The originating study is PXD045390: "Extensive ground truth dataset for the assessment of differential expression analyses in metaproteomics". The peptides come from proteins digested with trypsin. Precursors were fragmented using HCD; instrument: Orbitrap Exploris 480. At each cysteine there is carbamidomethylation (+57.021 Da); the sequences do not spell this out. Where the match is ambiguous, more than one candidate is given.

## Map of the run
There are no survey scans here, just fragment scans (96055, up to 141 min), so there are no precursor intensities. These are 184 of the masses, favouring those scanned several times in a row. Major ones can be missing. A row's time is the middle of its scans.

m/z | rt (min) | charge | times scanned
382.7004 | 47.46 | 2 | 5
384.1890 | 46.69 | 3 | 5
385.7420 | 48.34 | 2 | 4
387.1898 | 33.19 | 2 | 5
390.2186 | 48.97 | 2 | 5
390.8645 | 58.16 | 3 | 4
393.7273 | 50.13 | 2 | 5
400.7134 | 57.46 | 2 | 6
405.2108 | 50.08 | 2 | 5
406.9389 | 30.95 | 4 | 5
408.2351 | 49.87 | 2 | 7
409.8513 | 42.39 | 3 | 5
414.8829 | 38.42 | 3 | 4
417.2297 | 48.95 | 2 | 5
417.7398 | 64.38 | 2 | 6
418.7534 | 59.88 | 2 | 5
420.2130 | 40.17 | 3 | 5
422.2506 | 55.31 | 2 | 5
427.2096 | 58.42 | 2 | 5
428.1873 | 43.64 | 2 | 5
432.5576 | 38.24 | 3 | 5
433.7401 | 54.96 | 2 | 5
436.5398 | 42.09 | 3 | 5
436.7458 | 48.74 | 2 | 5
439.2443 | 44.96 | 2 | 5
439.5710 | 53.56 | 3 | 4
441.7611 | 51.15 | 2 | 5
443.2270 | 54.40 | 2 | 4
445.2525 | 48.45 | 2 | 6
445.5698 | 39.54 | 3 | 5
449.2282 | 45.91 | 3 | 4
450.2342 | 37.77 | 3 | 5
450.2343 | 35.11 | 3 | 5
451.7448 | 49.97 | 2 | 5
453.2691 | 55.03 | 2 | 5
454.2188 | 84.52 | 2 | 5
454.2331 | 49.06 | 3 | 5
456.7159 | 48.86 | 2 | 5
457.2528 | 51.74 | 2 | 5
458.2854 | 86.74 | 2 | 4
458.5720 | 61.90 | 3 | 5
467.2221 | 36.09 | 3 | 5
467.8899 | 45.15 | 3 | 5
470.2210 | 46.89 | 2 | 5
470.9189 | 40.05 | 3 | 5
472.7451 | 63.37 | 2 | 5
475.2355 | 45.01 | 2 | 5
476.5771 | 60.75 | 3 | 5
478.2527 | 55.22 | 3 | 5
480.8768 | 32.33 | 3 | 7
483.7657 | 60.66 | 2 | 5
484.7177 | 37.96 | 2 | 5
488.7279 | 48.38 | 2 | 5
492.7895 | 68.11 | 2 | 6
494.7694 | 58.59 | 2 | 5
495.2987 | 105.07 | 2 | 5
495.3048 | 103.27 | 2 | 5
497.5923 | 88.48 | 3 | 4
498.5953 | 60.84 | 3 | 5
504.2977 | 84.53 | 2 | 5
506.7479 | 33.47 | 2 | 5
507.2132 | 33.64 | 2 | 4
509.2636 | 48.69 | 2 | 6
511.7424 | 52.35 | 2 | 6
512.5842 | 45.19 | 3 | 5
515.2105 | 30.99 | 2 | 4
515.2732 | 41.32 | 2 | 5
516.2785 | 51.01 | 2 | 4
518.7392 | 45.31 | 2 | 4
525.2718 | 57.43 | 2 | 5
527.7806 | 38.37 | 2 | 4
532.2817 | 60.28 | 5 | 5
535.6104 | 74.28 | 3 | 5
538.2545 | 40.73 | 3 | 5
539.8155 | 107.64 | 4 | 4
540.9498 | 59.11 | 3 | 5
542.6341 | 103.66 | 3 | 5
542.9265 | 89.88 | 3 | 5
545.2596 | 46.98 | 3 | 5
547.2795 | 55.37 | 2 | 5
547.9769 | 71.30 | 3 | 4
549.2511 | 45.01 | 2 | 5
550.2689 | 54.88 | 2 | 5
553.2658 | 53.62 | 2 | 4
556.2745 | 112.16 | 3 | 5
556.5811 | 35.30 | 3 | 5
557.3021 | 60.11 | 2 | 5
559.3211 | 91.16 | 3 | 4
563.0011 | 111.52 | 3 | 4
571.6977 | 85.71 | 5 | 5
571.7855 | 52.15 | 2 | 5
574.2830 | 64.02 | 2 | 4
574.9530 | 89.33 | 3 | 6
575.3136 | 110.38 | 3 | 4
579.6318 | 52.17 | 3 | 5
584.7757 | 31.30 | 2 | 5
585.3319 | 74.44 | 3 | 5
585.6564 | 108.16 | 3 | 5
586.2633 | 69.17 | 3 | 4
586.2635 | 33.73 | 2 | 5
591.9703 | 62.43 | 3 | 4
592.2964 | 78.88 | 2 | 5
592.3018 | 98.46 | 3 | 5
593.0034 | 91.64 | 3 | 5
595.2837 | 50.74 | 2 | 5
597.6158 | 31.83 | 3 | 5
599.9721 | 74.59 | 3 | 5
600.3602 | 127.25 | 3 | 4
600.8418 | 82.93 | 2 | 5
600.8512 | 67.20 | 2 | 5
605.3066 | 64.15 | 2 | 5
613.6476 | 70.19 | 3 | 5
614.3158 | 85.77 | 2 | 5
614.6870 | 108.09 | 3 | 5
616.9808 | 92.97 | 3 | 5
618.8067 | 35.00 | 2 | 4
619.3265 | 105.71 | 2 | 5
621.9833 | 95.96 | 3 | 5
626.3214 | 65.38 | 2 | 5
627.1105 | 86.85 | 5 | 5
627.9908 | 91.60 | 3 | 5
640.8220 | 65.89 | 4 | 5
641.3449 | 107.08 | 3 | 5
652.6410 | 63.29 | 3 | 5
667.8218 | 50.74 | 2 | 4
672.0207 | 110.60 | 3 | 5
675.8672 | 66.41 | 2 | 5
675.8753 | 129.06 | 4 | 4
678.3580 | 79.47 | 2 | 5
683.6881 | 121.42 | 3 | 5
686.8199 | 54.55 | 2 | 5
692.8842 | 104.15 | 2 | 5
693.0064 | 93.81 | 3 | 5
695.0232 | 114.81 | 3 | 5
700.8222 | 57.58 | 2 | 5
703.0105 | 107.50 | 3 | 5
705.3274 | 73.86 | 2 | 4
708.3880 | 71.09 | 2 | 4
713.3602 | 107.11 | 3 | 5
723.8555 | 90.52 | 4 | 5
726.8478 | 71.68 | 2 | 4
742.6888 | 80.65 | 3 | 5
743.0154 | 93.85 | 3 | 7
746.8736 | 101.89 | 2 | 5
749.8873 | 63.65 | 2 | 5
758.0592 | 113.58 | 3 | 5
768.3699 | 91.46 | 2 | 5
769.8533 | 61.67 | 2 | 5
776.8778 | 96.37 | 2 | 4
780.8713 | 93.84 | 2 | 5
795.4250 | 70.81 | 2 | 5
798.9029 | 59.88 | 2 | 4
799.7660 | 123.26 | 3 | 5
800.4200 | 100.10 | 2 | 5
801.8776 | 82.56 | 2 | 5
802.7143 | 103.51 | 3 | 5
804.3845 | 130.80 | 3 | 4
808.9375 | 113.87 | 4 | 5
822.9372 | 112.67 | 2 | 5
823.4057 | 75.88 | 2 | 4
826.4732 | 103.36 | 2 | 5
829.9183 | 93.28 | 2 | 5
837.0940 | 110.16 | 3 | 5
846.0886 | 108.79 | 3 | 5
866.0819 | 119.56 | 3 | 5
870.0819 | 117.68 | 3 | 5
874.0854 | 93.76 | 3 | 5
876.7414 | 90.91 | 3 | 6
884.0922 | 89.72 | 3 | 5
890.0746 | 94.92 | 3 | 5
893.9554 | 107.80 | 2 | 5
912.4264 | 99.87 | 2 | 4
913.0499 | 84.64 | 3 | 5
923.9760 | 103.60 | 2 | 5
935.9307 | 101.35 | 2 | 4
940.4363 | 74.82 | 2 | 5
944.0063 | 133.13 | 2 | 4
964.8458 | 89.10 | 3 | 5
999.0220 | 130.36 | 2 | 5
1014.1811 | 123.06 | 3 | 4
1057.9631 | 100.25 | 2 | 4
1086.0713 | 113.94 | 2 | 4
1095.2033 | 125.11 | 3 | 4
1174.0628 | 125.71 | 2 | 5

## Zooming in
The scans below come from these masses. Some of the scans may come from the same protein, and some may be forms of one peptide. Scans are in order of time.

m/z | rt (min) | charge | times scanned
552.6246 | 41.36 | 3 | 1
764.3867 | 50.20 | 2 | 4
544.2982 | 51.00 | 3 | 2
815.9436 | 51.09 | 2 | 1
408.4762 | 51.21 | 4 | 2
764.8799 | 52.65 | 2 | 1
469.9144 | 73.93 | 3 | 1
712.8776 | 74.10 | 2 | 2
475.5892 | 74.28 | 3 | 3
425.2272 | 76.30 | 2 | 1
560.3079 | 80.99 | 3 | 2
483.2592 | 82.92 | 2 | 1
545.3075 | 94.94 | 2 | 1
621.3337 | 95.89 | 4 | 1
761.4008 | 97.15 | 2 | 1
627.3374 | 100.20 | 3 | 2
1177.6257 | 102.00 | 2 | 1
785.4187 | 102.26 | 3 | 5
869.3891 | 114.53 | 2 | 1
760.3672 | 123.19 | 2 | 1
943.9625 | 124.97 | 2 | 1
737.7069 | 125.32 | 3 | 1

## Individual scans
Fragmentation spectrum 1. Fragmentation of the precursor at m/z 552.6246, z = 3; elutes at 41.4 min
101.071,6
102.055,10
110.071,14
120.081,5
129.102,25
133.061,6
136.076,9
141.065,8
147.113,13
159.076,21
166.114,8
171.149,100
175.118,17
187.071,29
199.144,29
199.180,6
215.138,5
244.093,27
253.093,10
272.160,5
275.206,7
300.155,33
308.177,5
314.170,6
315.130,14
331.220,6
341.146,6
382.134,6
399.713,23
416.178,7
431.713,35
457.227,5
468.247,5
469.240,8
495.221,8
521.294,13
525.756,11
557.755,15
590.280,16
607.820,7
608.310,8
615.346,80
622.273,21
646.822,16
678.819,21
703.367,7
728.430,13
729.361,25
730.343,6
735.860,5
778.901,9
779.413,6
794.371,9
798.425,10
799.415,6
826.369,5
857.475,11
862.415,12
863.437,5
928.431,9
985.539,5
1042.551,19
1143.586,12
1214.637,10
Proposed sequence: VVDQATGQEIPNEKK
Estimated probability: 0.99
Source protein: Polyribonucleotide nucleotidyltransferase (pnp, Q1MN44, Rhizobium johnstonii)
Assigned peaks:
101.071  immonium Q
102.055  immonium E
129.102  y1-H2O+
147.113  y1+
171.149  a2+
199.144  b2+
275.206  y2+
308.177  y5++
314.170  b3+
315.130  internal-DQA
341.146  internal-PNE
416.178  internal-DQAT
468.247  internal-QEIP
469.240  internal-PNEK
607.820  y11++
615.346  y5+
728.430  y6+
729.361  y13++
778.901  y14++
857.475  y7+
928.431  b9+
985.539  y8+
1042.551  y9+
1143.586  y10+
1214.637  y11+

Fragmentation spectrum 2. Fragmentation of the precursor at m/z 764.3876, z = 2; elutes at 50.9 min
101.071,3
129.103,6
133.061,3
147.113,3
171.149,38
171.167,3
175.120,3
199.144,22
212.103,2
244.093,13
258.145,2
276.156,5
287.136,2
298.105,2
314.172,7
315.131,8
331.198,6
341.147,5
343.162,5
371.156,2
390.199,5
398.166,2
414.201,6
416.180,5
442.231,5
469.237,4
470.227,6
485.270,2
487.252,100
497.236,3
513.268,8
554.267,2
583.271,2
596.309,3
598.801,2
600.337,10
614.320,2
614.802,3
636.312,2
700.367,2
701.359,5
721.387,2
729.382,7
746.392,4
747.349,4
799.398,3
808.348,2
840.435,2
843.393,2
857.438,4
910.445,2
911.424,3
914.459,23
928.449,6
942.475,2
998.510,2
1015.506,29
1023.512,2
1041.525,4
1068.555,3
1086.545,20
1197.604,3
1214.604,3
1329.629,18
Against scan 1, the neutral mass is about 128.09 Da lighter. The peaks in common include that scan's b2+, b3+ and y1+. Shifted by that mass: that scan's y5+ to 487.252 (y4+ here), y6+ to 600.337 (y5+ here), y7+ to 729.382 (y6+ here), y8+ to 857.438 (y7+ here), y9+ to 914.459 (y8+ here).
Proposed sequence: VVDQATGQEIPNEK
Estimated probability: 0.99
Source protein: Polyribonucleotide nucleotidyltransferase (pnp, Q1MN44, Rhizobium johnstonii)
Assigned peaks:
101.071  immonium Q
129.103  y1-H2O+
147.113  y1+
171.149  a2+
199.144  b2+
212.103  internal-PN
244.093  internal-DQ
258.145  y2-H2O+
276.156  y2+
287.136  internal-TGQ
314.172  b3+
315.131  internal-DQA
341.147  internal-PNE
343.162  internal-VDQ
390.199  y3+
414.201  internal-VDQA
416.180  internal-DQAT
442.231  b4+
469.237  y4-H2O+
470.227  y4-NH3+
485.270  a5+
487.252  y4+
513.268  b5+
596.309  b6-H2O+
598.801  y11-H2O++
600.337  y5+
614.320  b6+
729.382  y6+
799.398  b8+
857.438  y7+
914.459  y8+
1015.506  y9+
1023.512  b10-H2O+
1041.525  b10+
1086.545  y10+
1214.604  y11+
1329.629  y12+

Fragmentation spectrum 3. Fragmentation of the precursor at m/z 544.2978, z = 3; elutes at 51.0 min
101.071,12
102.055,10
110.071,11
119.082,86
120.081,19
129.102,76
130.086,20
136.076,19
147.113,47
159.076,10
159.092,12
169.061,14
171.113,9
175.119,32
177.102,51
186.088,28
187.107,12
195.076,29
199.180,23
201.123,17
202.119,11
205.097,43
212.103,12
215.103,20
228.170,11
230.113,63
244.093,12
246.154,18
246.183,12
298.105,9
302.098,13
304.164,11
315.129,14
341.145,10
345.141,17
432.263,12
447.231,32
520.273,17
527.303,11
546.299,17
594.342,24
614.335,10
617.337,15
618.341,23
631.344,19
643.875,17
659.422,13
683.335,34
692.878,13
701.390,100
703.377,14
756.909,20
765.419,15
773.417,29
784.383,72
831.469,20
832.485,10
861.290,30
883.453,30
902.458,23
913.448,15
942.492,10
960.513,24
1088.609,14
Proposed sequence: TQDVVKEGDKVWVK
Estimated probability: 0.99
Source protein: Polyribonucleotide nucleotidyltransferase (pnp, Q1MN44, Rhizobium johnstonii)
Assigned peaks:
101.071  immonium Q
102.055  immonium E
129.102  y1-H2O+
130.086  y1-NH3+
147.113  y1+
159.092  immonium W
202.119  a2+
212.103  b2-H2O+
228.170  y2-H2O+
230.113  b2+
246.183  y2+
302.098  internal-EGD
345.141  b3+
432.263  y3+
594.342  y10++
643.875  y11++
659.422  y5+
692.878  y12-NH3++
701.390  y12++
756.909  y13-NH3++
765.419  y13++
831.469  y7+
960.513  y8+
1088.609  y9+
Likely co-fragmented peptide: ANEAADELVR, 2+, precursor 544.27. Ions: y1+ 175.119, b2+ 186.088, b3+ 315.129, y5+ 631.344, y7+ 773.417, y8+ 902.458

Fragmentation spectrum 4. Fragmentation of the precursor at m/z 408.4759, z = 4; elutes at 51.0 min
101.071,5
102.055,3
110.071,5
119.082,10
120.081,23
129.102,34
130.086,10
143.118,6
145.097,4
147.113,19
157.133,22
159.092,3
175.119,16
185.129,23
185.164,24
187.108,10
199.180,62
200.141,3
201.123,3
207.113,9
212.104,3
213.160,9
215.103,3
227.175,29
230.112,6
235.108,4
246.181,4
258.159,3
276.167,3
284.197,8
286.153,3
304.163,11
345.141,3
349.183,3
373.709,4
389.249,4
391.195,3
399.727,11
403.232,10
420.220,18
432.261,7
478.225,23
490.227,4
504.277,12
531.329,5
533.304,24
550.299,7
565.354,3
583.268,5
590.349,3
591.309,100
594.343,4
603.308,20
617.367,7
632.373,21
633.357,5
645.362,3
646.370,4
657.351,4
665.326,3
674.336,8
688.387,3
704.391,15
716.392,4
Same neutral mass as scan 3, in a different charge state and at about the same time. Shared peaks include that scan's b2+, b3+, y1+, y2+, y3+ and y10++.
Proposed sequence: TQDVVKEGDKVWVK
Estimated probability: 0.99
Source protein: Polyribonucleotide nucleotidyltransferase (pnp, Q1MN44, Rhizobium johnstonii)
Assigned peaks:
101.071  immonium Q
102.055  immonium E
129.102  y1-H2O+
130.086  y1-NH3+
147.113  y1+
159.092  immonium W
212.104  b2-H2O+
230.112  b2+
246.181  y2+
345.141  b3+
420.220  b8-H2O++
432.261  y3+
478.225  b9-NH3++
531.329  y4+
591.309  b11-H2O++
594.343  y10++
Likely co-fragmented peptide: KLSETDFVER, 3+, precursor 408.55. Ions: y1+ 175.119, y2+ 304.163, y3+ 403.232, y4+ 550.299, y5+ 665.326, b6+ 674.336

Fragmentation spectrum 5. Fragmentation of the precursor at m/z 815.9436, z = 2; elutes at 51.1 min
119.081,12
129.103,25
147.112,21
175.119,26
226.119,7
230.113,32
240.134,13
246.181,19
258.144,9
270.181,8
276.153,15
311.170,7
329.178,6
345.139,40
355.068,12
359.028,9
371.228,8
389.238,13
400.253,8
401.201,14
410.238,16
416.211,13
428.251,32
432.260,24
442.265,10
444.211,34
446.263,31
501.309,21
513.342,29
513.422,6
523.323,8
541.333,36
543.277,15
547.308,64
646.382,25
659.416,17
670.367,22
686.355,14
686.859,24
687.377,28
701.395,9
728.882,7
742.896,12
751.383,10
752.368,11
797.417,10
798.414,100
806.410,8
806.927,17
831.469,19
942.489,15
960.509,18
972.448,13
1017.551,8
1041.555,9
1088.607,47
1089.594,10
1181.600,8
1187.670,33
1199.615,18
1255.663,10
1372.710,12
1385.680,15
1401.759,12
The same neutral mass as scan 3, at another charge and at about the same time. The peaks in common include that scan's y1+, y2+, y3+, y5+, y7+, y8+, y9+ and y12++.
Proposed sequence: TQDVVKEGDKVWVK
Estimated probability: 0.99
Source protein: Polyribonucleotide nucleotidyltransferase (pnp, Q1MN44, Rhizobium johnstonii)
Assigned peaks:
129.103  y1-H2O+
147.112  y1+
230.113  b2+
246.181  y2+
345.139  b3+
416.211  a4+
432.260  y3+
442.265  internal-DVVK
444.211  b4+
543.277  b5+
659.416  y5+
701.395  y12++
742.896  b13++
806.927  prec-H2O++
831.469  y7+
942.489  y8-H2O+
960.509  y8+
972.448  b9+
1088.607  y9+
1181.600  b11-H2O+
1187.670  y10+
1199.615  b11+
1385.680  b12+
1401.759  y12+

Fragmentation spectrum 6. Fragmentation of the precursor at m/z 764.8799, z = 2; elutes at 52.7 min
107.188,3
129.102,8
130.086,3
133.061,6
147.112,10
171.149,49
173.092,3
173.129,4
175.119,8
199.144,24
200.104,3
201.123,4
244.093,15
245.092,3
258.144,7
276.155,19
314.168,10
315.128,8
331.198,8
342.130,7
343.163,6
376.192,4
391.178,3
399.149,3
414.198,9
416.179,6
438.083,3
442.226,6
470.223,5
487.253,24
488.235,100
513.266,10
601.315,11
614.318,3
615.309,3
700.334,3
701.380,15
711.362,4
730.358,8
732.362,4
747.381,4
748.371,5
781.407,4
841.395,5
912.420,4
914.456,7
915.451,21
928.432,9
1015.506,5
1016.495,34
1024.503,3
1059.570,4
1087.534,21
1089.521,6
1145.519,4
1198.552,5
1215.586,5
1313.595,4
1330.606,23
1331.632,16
Relative to scan 2, the neutral mass is about 0.98 Da heavier. The peaks in common include that scan's b2+, b3+, b4+, b5+, b6+, y1+ and y2+. Shifted by that mass: that scan's y3+ to 391.178, y4+ to 488.235, y5+ to 601.315, y6+ to 730.358, y8+ to 915.451.
Proposed sequence: VVDQATGQEIPN[+0.9840]EK
Estimated probability: 0.99
Source protein: Polyribonucleotide nucleotidyltransferase (pnp, Q1MN44, Rhizobium johnstonii)
Assigned peaks:
129.102  y1-H2O+
130.086  y1-NH3+
147.112  y1+
171.149  a2+
173.092  internal-AT
199.144  b2+
200.104  internal-QA
244.093  internal-DQ
258.144  y2-H2O+
276.155  y2+
314.168  b3+
315.128  internal-DQA
342.130  internal-PN[+0.9840]E
391.178  y3+
414.198  internal-VDQA
416.179  internal-DQAT
442.226  b4+
470.223  y4-H2O+
488.235  y4+
513.266  b5+
601.315  y5+
614.318  b6+
730.358  y6+
841.395  y7-NH3+
915.451  y8+
928.432  b9+
1016.495  y9+
1024.503  b10-NH3+
1087.534  y10+
1198.552  y11-NH3+
1215.586  y11+
1313.595  y12-NH3+
1330.606  y12+

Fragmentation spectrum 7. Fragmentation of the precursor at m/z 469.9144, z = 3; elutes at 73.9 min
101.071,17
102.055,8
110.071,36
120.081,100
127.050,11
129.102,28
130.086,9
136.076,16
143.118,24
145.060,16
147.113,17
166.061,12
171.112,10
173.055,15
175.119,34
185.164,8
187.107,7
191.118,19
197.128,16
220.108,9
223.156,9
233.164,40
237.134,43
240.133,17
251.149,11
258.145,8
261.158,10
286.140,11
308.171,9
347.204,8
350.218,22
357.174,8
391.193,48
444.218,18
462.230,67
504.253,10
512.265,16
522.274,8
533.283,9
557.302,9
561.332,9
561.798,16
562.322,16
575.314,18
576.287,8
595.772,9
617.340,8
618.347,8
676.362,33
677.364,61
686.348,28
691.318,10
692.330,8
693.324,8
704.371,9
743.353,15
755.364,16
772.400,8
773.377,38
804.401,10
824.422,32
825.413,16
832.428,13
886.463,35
Proposed sequence: DGLVHISQ[-17.0265]LASER
Estimated probability: 0.75
Source protein: Polyribonucleotide nucleotidyltransferase (pnp, Q1MN44, Rhizobium johnstonii), if the peptide is right
Assigned peaks:
102.055  immonium E
110.071  immonium H
145.060  a2+
173.055  b2+
175.119  y1+
258.145  a3+
286.140  b3+
350.218  internal-LVH
391.193  y3+
444.218  y4-H2O+
462.230  y4+
504.253  b5-H2O+
512.265  y9++
557.302  y5-H2O+
561.798  y10++
575.314  y5+
617.340  b6-H2O+
686.348  y6+
704.371  b7-H2O+
755.364  y7-H2O+
773.377  y7+
886.463  y8+

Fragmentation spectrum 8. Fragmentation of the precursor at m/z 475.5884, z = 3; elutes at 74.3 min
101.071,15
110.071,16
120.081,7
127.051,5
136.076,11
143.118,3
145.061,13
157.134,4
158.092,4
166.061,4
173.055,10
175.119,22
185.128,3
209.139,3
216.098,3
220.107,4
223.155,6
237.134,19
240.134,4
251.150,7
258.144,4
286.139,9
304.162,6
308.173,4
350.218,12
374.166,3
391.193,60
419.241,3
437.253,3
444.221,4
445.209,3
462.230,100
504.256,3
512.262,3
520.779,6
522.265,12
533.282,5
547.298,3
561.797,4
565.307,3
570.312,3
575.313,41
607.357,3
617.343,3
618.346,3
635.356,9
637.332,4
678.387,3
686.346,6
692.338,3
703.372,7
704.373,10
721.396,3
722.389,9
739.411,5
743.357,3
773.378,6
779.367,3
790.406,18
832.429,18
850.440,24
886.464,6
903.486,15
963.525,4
Proposed sequence: DGLVHISQLASER
Estimated probability: 0.99
Source protein: Polyribonucleotide nucleotidyltransferase (pnp, Q1MN44, Rhizobium johnstonii)
Assigned peaks:
101.071  immonium Q
110.071  immonium H
145.061  a2+
157.134  internal-LA-CO
158.092  y1-NH3+
173.055  b2+
175.119  y1+
185.128  internal-LA
209.139  internal-VH-CO
216.098  internal-SQ
223.155  internal-HI-CO
237.134  internal-VH
251.150  internal-HI
258.144  a3+
286.139  b3+
304.162  y2+
350.218  internal-LVH
374.166  y3-NH3+
391.193  y3+
437.253  internal-VHIS
444.221  y4-H2O+
462.230  y4+
504.256  b5-H2O+
512.262  y9-NH3++
520.779  y9++
522.265  b5+
561.797  y10-NH3++
570.312  y10++
575.313  y5+
607.357  a6+
617.343  b6-H2O+
618.346  y11-NH3++
635.356  b6+
686.346  y6-NH3+
703.372  y6+
704.373  b7-H2O+
722.389  b7+
773.378  y7-NH3+
790.406  y7+
832.429  b8-H2O+
850.440  b8+
886.464  y8-NH3+
903.486  y8+
963.525  b9+

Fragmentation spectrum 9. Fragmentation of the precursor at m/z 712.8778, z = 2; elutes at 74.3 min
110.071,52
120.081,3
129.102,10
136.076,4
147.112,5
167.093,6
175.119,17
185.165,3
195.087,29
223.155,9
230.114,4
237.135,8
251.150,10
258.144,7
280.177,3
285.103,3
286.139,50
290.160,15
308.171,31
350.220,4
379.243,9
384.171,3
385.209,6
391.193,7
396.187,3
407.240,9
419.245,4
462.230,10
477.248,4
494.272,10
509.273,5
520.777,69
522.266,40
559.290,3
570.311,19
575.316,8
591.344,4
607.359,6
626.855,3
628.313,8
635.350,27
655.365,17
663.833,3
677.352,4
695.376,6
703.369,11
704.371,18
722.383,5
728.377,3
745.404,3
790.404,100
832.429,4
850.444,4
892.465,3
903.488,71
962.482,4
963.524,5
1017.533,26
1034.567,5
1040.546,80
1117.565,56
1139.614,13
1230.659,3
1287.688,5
Same neutral mass as scan 8, at another charge and at about the same time. Shared peaks include scan 8's y3+, y4+, y5+, y6+, y7+, y8+, y9++ and y10++.
Proposed sequence: DGLVHISQLASER
Estimated probability: 0.99
Source protein: Polyribonucleotide nucleotidyltransferase (pnp, Q1MN44, Rhizobium johnstonii)
Assigned peaks:
110.071  immonium H
175.119  y1+
223.155  internal-HI-CO
237.135  internal-VH
251.150  internal-HI
258.144  a3+
286.139  b3+
350.220  internal-LVH
385.209  b4+
391.193  y3+
407.240  internal-GLVH
462.230  y4+
494.272  a5+
509.273  b10-NH3++
520.777  y9++
522.266  b5+
570.311  y10++
575.316  y5+
607.359  a6+
626.855  y11++
635.350  b6+
655.365  y12++
703.369  y6+
704.371  prec-NH3++
722.383  b7+
790.404  y7+
832.429  b8-H2O+
850.444  b8+
903.488  y8+
963.524  b9+
1017.533  b10-NH3+
1034.567  b10+
1040.546  y9+
1139.614  y10+

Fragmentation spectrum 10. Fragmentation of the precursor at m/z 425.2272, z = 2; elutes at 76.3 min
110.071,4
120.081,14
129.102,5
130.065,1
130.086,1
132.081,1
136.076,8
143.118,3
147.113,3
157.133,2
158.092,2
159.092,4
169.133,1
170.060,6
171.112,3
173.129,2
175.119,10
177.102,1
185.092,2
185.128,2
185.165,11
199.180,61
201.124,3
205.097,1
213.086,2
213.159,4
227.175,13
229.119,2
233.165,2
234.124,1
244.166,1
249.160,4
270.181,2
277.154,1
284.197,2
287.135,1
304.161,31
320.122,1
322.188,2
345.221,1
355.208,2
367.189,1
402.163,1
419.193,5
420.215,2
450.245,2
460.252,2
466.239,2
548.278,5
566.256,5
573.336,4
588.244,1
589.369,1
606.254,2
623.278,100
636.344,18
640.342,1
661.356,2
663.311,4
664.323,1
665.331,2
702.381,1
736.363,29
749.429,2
Proposed sequence: LLGFDER
Estimated probability: 0.99
Source protein: Polyribonucleotide nucleotidyltransferase (pnp, Q1MN44, Rhizobium johnstonii)
Assigned peaks:
120.081  immonium F
143.118  internal-LG-CO
158.092  y1-NH3+
171.112  internal-LG
175.119  y1+
177.102  internal-GF-CO
199.180  a2+
205.097  internal-GF
227.175  b2+
284.197  b3+
287.135  y2-NH3+
304.161  y2+
320.122  internal-GFD
402.163  y3-NH3+
419.193  y3+
566.256  y4+
606.254  y5-NH3+
623.278  y5+
736.363  y6+

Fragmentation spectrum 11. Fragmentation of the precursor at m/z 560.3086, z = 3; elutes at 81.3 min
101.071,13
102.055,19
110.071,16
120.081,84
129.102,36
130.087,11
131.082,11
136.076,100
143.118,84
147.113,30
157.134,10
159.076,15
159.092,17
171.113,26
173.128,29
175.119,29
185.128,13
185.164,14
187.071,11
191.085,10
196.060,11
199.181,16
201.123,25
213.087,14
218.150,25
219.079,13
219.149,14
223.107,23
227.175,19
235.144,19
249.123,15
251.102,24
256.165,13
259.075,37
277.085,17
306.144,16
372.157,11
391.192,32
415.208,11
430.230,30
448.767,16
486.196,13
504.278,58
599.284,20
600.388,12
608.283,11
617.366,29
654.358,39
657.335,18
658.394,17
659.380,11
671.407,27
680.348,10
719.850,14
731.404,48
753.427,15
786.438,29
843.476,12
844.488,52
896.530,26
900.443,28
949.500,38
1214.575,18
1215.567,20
Proposed sequence: SAFVFTEPAGAPSLKR with an M+1 precursor
Estimated probability: 0.65
Could also be: TGVKTATAEM[+15.9949]ASIVRK (confidence 0.05)
More than one sequence is compatible with the scan.
Source protein: L-threonine dehydratase (ilvA1, Q1MHW4, Rhizobium johnstonii), if the peptide is right
Assigned peaks for the first candidate:
102.055  immonium E
120.081  immonium F
131.082  a2+
159.076  b2+
175.119  y1+
306.144  b3+
448.767  y9++
896.530  y9+

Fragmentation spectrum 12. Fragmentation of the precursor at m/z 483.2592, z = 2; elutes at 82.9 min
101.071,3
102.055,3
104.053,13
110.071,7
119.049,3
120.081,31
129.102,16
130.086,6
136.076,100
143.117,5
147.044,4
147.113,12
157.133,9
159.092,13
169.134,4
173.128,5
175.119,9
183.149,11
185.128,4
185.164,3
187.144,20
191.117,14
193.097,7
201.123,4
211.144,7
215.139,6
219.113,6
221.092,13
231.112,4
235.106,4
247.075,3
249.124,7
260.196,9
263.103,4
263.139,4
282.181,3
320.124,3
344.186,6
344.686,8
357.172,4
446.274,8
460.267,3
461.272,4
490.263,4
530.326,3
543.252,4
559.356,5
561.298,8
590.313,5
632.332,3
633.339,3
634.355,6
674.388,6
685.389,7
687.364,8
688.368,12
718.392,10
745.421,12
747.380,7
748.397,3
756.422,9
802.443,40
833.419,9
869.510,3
Proposed sequence: YGADIWLK
Estimated probability: 0.99
Source protein: L-threonine dehydratase (ilvA1, Q1MHW4, Rhizobium johnstonii)
Assigned peaks:
129.102  y1-H2O+
130.086  y1-NH3+
136.076  immonium Y
147.113  y1+
159.092  immonium W
193.097  a2+
221.092  b2+
260.196  y2+
446.274  y3+
559.356  y4+
674.388  y5+
745.421  y6+
802.443  y7+

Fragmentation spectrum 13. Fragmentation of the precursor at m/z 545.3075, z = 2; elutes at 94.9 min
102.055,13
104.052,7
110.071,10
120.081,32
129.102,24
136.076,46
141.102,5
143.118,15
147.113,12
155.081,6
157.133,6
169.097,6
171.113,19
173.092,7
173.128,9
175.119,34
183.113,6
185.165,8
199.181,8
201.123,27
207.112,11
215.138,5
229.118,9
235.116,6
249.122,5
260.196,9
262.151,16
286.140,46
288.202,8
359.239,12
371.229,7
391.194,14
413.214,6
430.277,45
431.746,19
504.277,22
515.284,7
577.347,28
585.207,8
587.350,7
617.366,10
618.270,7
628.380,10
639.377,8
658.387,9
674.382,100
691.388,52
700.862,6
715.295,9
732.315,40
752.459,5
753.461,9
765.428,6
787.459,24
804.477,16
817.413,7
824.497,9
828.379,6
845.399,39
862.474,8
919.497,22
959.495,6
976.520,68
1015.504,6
Proposed sequence: IGDLNFAALR
Estimated probability: 0.99
Source protein: L-threonine dehydratase (ilvA1, Q1MHW4, Rhizobium johnstonii)
Assigned peaks:
120.081  immonium F
143.118  a2+
171.113  b2+
175.119  y1+
286.140  b3+
288.202  y2+
359.239  y3+
430.277  y4+
577.347  y5+
691.388  y6+
804.477  y7+
919.497  y8+
959.495  y9-NH3+
976.520  y9+
Likely co-fragmented peptide: KGDTSENLIGLLESR, 3+, precursor 544.62. Ions: y2+ 262.151, y3+ 391.194, y4+ 504.277, y5+ 617.366, b6+ 618.270, y6+ 674.382, b7+ 732.315, b8+ 845.399, b10+ 1015.504

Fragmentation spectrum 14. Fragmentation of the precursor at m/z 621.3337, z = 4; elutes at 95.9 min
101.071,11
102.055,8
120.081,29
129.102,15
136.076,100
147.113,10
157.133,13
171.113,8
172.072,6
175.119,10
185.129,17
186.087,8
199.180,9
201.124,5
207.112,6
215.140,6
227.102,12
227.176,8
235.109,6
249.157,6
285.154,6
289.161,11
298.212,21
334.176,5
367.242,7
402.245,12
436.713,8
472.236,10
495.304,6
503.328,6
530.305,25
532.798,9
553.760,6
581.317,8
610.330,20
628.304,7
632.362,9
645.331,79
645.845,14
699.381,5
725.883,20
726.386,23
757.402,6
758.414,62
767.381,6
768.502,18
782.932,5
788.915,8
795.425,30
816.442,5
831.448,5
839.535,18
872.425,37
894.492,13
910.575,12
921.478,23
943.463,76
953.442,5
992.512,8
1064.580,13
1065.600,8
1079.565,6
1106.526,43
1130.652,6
Proposed sequence: KWIHSIVAEPEIGQVYEGTVVK
Estimated probability: 0.90
Source protein: Polyribonucleotide nucleotidyltransferase (pnp, Q1MN44, Rhizobium johnstonii)
Assigned peaks:
101.071  immonium Q
102.055  immonium E
129.102  y1-H2O+
136.076  immonium Y
147.113  y1+
215.140  y4-NH3++
285.154  internal-GQV
532.798  b9++
581.317  b10++
632.362  y6+
645.845  b11++
795.425  y7+
894.492  y8+
1064.580  b9+
1079.565  y10+
Likely co-fragmented peptide: RPIQDFDAYLDQLNR, 3+, precursor 621.98. Ions: y1+ 175.119, y2+ 289.161, b3+ 367.242, y3+ 402.245, b4+ 495.304, y4+ 530.305, b5+ 610.330, y5+ 645.331, b6+ 757.402, y6+ 758.414, b7+ 872.425, y7+ 921.478, b8+ 943.463, y8+ 992.512, b9+ 1106.526

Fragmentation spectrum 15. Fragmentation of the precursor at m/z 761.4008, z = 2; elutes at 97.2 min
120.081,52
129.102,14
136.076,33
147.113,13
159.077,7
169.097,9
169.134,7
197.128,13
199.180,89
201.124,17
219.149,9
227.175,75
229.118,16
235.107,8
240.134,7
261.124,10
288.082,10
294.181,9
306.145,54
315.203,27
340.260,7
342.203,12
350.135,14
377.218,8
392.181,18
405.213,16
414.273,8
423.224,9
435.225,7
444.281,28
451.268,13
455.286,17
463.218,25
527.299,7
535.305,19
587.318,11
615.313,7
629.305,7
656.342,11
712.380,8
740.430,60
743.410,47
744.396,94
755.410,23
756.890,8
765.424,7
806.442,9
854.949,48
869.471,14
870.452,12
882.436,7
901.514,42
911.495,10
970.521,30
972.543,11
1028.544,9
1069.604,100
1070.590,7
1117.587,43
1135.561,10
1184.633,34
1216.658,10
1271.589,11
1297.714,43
Proposed sequence: SAFVFTEPAGAPSLK
Estimated probability: 0.99
Source protein: L-threonine dehydratase (ilvA1, Q1MHW4, Rhizobium johnstonii)
Assigned peaks:
120.081  immonium F
129.102  y1-H2O+
147.113  y1+
159.077  b2+
306.145  b3+
377.218  a4+
405.213  b4+
444.281  y4+
740.430  y8+
869.471  y9+
970.521  y10+
1117.587  y11+
1216.658  y12+
Likely co-fragmented peptide: LDYAIPVLKEDFDKTQNFK, 3+, precursor 762.07. Ions: b2+ 229.118, y2+ 294.181, b3+ 392.181, b4+ 463.218, y6+ 765.424, y10+ 1271.589

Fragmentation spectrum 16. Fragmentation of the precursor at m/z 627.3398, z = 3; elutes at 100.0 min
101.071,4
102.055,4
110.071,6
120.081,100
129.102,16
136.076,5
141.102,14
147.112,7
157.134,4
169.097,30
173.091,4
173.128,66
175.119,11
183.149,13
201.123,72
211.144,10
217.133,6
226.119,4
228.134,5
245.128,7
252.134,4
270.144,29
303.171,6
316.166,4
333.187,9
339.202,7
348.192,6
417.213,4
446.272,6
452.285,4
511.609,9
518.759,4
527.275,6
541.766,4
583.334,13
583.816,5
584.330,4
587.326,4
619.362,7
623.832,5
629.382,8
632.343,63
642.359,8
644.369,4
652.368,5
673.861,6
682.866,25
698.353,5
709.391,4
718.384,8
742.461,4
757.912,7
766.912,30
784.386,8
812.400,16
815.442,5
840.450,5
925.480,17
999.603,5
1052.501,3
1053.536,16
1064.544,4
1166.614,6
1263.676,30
Proposed sequence: SLFPATPLQLNDHLSAR
Estimated probability: 0.99
Source protein: L-threonine dehydratase (ilvA1, Q1MHW4, Rhizobium johnstonii)
Assigned peaks:
101.071  immonium Q
110.071  immonium H
120.081  immonium F
141.102  internal-PA-CO
169.097  internal-PA
173.091  internal-AT
173.128  a2+
175.119  y1+
183.149  internal-PL-CO
201.123  b2+
211.144  internal-PL
217.133  internal-FP-CO
228.134  internal-LN
245.128  internal-FP
252.134  internal-PAT-H2O
270.144  internal-PAT
316.166  internal-FPA
333.187  y3+
339.202  internal-PLQ
348.192  b3+
417.213  internal-FPAT
446.272  y4+
452.285  internal-PLQL
511.609  y14+++
518.759  y9-NH3++
527.275  y9++
583.334  y5+
583.816  y10++
623.832  y11-NH3++
632.343  y11++
673.861  y12-H2O++
682.866  y12++
698.353  y6+
718.384  y13++
757.912  y14-H2O++
766.912  y14++
812.400  y7+
840.450  y15++
925.480  y8+
1053.536  y9+
1263.676  y11+

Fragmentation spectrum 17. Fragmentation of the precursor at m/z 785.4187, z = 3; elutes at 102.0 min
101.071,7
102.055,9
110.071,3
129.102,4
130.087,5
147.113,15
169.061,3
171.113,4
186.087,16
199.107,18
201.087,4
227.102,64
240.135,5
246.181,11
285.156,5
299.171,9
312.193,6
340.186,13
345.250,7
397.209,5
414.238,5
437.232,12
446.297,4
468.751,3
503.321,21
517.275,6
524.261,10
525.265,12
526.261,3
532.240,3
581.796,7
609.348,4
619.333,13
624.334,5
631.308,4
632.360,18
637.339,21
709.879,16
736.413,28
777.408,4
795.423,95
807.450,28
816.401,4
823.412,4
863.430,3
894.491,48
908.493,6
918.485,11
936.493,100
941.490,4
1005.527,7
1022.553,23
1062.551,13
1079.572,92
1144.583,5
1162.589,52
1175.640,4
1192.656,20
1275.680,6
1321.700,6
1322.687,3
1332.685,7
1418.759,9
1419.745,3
Compared with scan 14, the neutral mass is about 128.07 Da lighter. The peaks in common include that scan's y1+, y6+, y7+, y8+ and y10+. Moved by the same mass, divided by the ion's charge: that scan's b9+ to 936.493 (b8+ here), b9++ to 468.751 (b8++ here), b10++ to 517.275 (b9++ here), b11++ to 581.796 (b10++ here).
Proposed sequence: WIHSIVAEPEIGQVYEGTVVK
Estimated probability: 0.98
Source protein: Polyribonucleotide nucleotidyltransferase (pnp, Q1MN44, Rhizobium johnstonii)
Assigned peaks:
101.071  immonium Q
102.055  immonium E
110.071  immonium H
129.102  y1-H2O+
130.087  y1-NH3+
147.113  y1+
171.113  internal-VA
186.087  internal-GQ
199.107  internal-EP-CO
201.087  internal-AE
227.102  internal-EP
246.181  y2+
285.156  internal-GQV
299.171  internal-IGQ
340.186  internal-PEI
345.250  y3+
397.209  internal-VAEP
437.232  b3+
446.297  y4+
468.751  b8++
503.321  y5+
517.275  b9++
524.261  b4+
525.265  internal-PEIGQ
581.796  b10++
609.348  a5+
619.333  b5-H2O+
624.334  internal-PEIGQV
632.360  y6+
637.339  b5+
709.879  y13++
736.413  b6+
777.408  y7-H2O+
795.423  y7+
807.450  b7+
894.491  y8+
908.493  a8+
918.485  b8-H2O+
936.493  b8+
1005.527  y9-NH3+
1022.553  y9+
1062.551  y10-NH3+
1079.572  y10+
1144.583  b10-H2O+
1162.589  b10+
1175.640  y11-NH3+
1192.656  y11+
1275.680  b11+
1321.700  y12+
1332.685  b12+
1418.759  y13+

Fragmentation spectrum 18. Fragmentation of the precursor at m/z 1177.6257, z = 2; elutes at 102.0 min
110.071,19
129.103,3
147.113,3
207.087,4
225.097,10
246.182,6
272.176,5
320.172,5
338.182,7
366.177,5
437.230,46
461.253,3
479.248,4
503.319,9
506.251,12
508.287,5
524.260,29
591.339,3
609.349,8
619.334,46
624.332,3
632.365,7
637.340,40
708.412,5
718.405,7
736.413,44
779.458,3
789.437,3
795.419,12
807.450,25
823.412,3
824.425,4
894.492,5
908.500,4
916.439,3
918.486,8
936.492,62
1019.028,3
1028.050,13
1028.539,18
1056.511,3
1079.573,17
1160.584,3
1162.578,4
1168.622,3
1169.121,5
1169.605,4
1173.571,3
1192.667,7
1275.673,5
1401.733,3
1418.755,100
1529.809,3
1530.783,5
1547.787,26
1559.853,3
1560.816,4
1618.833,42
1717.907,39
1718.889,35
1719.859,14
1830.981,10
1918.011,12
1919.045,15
The same neutral mass as scan 17, in a different charge state and at about the same time. Recurring here: scan 17's y2+, y5+, y6+, y7+, y8+, y10+, y11+ and y13+.
Proposed sequence: WIHSIVAEPEIGQVYEGTVVK
Estimated probability: 0.99
Source protein: Polyribonucleotide nucleotidyltransferase (pnp, Q1MN44, Rhizobium johnstonii)
Assigned peaks:
110.071  immonium H
129.103  y1-H2O+
147.113  y1+
207.087  internal-HS-H2O
225.097  internal-HS
246.182  y2+
272.176  a2+
320.172  internal-IHS-H2O
338.182  internal-IHS
437.230  b3+
503.319  y5+
506.251  b4-H2O+
524.260  b4+
609.349  a5+
619.334  b5-H2O+
624.332  internal-PEIGQV
632.365  y6+
637.340  b5+
718.405  b6-H2O+
736.413  b6+
779.458  a7+
789.437  b7-H2O+
795.419  y7+
807.450  b7+
894.492  y8+
908.500  a8+
918.486  b8-H2O+
936.492  b8+
1019.028  y19-H2O++
1028.050  y19++
1079.573  y10+
1162.578  b10+
1168.622  prec-H2O++
1169.121  prec-NH3++
1192.667  y11+
1275.673  b11+
1401.733  y13-NH3+
1418.755  y13+
1530.783  y14-NH3+
1547.787  y14+
1618.833  y15+
1717.907  y16+
1830.981  y17+
1918.011  y18+

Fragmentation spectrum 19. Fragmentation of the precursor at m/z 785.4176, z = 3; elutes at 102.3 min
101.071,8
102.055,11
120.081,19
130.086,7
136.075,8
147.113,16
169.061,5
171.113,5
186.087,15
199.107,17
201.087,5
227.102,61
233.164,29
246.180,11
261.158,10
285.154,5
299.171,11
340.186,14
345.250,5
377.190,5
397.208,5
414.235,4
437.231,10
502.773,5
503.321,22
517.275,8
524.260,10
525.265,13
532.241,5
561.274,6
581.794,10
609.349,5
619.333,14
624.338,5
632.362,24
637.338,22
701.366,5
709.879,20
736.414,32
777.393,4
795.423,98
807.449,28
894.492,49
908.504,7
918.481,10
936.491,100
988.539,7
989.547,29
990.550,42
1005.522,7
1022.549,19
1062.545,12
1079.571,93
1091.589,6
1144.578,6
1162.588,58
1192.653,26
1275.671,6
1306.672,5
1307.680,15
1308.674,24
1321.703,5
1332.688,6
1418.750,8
Same precursor as scan 17 and at about the same time. Shared peaks include that scan's y7+, y8+, y9+, y10+, y11+, y12+, y13+ and y13++.
Proposed sequence: WIHSIVAEPEIGQVYEGTVVK
Estimated probability: 0.99
Source protein: Polyribonucleotide nucleotidyltransferase (pnp, Q1MN44, Rhizobium johnstonii)
Assigned peaks:
101.071  immonium Q
102.055  immonium E
130.086  y1-NH3+
136.075  immonium Y
147.113  y1+
171.113  internal-VA
186.087  internal-GQ
199.107  internal-EP-CO
201.087  internal-AE
227.102  internal-EP
246.180  y2+
285.154  internal-GQV
299.171  internal-IGQ
340.186  internal-PEI
345.250  y3+
397.208  internal-VAEP
437.231  b3+
502.773  y9-H2O++
503.321  y5+
517.275  b9++
524.260  b4+
525.265  internal-PEIGQ
581.794  b10++
609.349  a5+
619.333  b5-H2O+
624.338  internal-PEIGQV
632.362  y6+
637.338  b5+
701.366  y13-NH3++
709.879  y13++
736.414  b6+
795.423  y7+
807.449  b7+
894.492  y8+
908.504  a8+
918.481  b8-H2O+
936.491  b8+
1005.522  y9-NH3+
1022.549  y9+
1062.545  y10-NH3+
1079.571  y10+
1144.578  b10-H2O+
1162.588  b10+
1192.653  y11+
1275.671  b11+
1321.703  y12+
1332.688  b12+
1418.750  y13+

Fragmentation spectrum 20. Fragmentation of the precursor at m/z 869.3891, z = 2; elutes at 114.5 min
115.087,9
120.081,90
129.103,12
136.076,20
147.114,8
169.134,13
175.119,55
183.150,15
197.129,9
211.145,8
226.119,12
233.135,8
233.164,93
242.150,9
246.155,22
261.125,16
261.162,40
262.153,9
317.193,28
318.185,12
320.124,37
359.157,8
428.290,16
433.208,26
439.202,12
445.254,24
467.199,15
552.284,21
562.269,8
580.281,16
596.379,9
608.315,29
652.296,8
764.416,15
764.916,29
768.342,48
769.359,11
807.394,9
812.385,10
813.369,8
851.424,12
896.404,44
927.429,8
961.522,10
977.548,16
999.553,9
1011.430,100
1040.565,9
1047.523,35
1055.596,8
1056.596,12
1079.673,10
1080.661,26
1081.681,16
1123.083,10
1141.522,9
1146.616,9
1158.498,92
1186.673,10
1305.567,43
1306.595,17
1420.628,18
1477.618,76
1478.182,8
Proposed sequence: LFGDFFDQCYQAAR
Estimated probability: 0.99
Source protein: L-threonine dehydratase (ilvA1, Q1MHW4, Rhizobium johnstonii)
Assigned peaks:
120.081  immonium F
136.076  immonium Y
175.119  y1+
233.164  a2+
246.155  y2+
261.162  b2+
317.193  y3+
318.185  b3+
320.124  internal-FGD
433.208  b4+
445.254  y4+
552.284  a5+
562.269  b5-H2O+
580.281  b5+
608.315  y5+
768.342  y6+
896.404  y7+
1011.430  y8+
1158.498  y9+
1305.567  y10+
1477.618  y12+

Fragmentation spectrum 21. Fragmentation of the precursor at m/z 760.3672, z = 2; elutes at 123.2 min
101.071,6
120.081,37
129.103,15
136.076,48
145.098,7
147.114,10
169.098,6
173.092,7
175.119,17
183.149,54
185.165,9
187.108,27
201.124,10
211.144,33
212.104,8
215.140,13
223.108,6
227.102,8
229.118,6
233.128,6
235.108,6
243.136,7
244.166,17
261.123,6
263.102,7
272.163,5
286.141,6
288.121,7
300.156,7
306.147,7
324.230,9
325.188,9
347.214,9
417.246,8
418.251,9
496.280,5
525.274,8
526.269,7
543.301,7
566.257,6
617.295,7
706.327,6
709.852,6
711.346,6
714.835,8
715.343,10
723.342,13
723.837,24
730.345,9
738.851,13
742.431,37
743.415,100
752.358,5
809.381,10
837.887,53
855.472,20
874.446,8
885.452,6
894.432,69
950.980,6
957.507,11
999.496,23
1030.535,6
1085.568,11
Proposed sequence: TADFGAFVNFFGAR
Estimated probability: 0.35
Source protein: Polyribonucleotide nucleotidyltransferase (pnp, Q1MN44, Rhizobium johnstonii), if the peptide is right
Assigned peaks:
120.081  immonium F
145.098  a2+
173.092  b2+
175.119  y1+
288.121  b3+
709.852  y13++
711.346  y6+
809.381  b8+
957.507  y8+
1085.568  y10+

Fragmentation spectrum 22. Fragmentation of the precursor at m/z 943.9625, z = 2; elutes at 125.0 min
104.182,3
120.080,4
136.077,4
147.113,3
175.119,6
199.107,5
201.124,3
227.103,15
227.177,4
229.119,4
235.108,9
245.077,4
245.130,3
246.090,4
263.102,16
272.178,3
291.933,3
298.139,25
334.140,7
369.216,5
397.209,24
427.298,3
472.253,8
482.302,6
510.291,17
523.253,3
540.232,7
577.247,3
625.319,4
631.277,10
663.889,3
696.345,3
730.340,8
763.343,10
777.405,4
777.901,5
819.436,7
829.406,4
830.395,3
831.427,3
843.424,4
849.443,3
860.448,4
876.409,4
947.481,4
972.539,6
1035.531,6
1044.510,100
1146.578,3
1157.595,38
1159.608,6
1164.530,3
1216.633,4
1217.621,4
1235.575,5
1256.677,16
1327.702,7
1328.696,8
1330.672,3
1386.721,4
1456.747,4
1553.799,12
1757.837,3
Proposed sequence: DFAPEAVLPAIWEESGR
Estimated probability: 0.99
Source protein: Transmembrane component of ABC transporter (RL2373, Q1MGQ6, Rhizobium johnstonii)
Assigned peaks:
120.080  immonium F
175.119  y1+
199.107  internal-PE-CO
227.103  internal-PE
235.108  a2+
263.102  b2+
298.139  internal-APE
334.140  b3+
397.209  internal-PEAV
510.291  internal-PEAVL
631.277  b6+
730.340  b7+
763.343  y6+
777.405  y14++
777.901  y14++ M+1
843.424  b8+
1044.510  y9+
1157.595  y10+
1256.677  y11+
1327.702  y12+
1328.696  y12+ M+1
1456.747  y13+
1553.799  y14+

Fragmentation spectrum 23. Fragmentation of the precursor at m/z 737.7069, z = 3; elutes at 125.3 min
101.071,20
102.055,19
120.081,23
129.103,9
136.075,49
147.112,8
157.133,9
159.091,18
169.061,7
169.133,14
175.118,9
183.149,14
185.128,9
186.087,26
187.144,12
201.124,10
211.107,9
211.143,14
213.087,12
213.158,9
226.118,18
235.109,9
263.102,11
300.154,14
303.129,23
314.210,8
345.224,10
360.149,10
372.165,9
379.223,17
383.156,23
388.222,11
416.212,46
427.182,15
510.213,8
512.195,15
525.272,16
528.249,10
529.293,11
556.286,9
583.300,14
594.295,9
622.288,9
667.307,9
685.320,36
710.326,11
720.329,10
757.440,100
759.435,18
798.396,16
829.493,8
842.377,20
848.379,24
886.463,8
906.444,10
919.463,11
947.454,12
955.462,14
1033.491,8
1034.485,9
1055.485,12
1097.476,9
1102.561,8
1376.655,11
Proposed sequence: GQWALELPDVDTEPMAILGR
Estimated probability: 0.90
Source protein: MarR family transcriptional regulator (RL3231, Q1MEA8, Rhizobium johnstonii)
Assigned peaks:
101.071  immonium Q
102.055  immonium E
159.091  immonium W
169.061  b2-NH3+
175.118  y1+
186.087  b2+
345.224  y3+
372.165  b3+
379.223  y7++
427.182  internal-PDVD
556.286  b5+
685.320  b6+
757.440  y7+
1102.561  y10+

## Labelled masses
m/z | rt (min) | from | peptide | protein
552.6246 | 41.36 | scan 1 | VVDQATGQEIPNEKK | pnp
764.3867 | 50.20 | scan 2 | VVDQATGQEIPNEK | pnp
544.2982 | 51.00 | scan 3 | TQDVVKEGDKVWVK | pnp
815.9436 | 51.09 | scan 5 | TQDVVKEGDKVWVK | pnp
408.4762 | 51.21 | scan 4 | TQDVVKEGDKVWVK | pnp
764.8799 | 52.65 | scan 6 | VVDQATGQEIPN[+0.9840]EK | pnp
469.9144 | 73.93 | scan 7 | DGLVHISQ[-17.0265]LASER (uncertain) | pnp, if the peptide is right
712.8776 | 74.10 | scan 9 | DGLVHISQLASER | pnp
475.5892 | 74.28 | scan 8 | DGLVHISQLASER | pnp
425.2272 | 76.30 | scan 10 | LLGFDER | pnp
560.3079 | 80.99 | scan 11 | SAFVFTEPAGAPSLKR with an M+1 precursor (uncertain) | ilvA1, if the peptide is right
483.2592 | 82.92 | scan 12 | YGADIWLK | ilvA1
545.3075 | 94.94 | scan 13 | IGDLNFAALR | ilvA1
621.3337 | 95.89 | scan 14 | KWIHSIVAEPEIGQVYEGTVVK | pnp
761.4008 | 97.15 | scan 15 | SAFVFTEPAGAPSLK | ilvA1
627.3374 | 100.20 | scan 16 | SLFPATPLQLNDHLSAR | ilvA1
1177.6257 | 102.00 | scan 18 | WIHSIVAEPEIGQVYEGTVVK | pnp
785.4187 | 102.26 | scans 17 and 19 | WIHSIVAEPEIGQVYEGTVVK | pnp
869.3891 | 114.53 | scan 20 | LFGDFFDQCYQAAR | ilvA1
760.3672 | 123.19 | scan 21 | TADFGAFVNFFGAR (only a guess) | pnp, if the peptide is right
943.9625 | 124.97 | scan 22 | DFAPEAVLPAIWEESGR | Transmembrane component of ABC transporter (Q1MGQ6)
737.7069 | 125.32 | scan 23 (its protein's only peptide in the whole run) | GQWALELPDVDTEPMAILGR | MarR family transcriptional regulator (Q1MEA8) (rests on one peptide)

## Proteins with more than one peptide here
- Scans 1, 2, 3, 4, 5, 6, 8, 9, 10, 14, 17, 18 and 19: 7 peptides of Polyribonucleotide nucleotidyltransferase (pnp, Q1MN44, Rhizobium johnstonii). These scans cover residues 611-632, 647-659, 663-683 and 692-706 of its 712 residues. Scans 7 and 21 may belong here too.
- Scans 12, 13, 15, 16 and 20: 5 peptides of L-threonine dehydratase (ilvA1, Q1MHW4, Rhizobium johnstonii). These scans cover residues 15-39, 122-135, 202-216 and 242-251 of its 416 residues. Scan 11 may belong here too.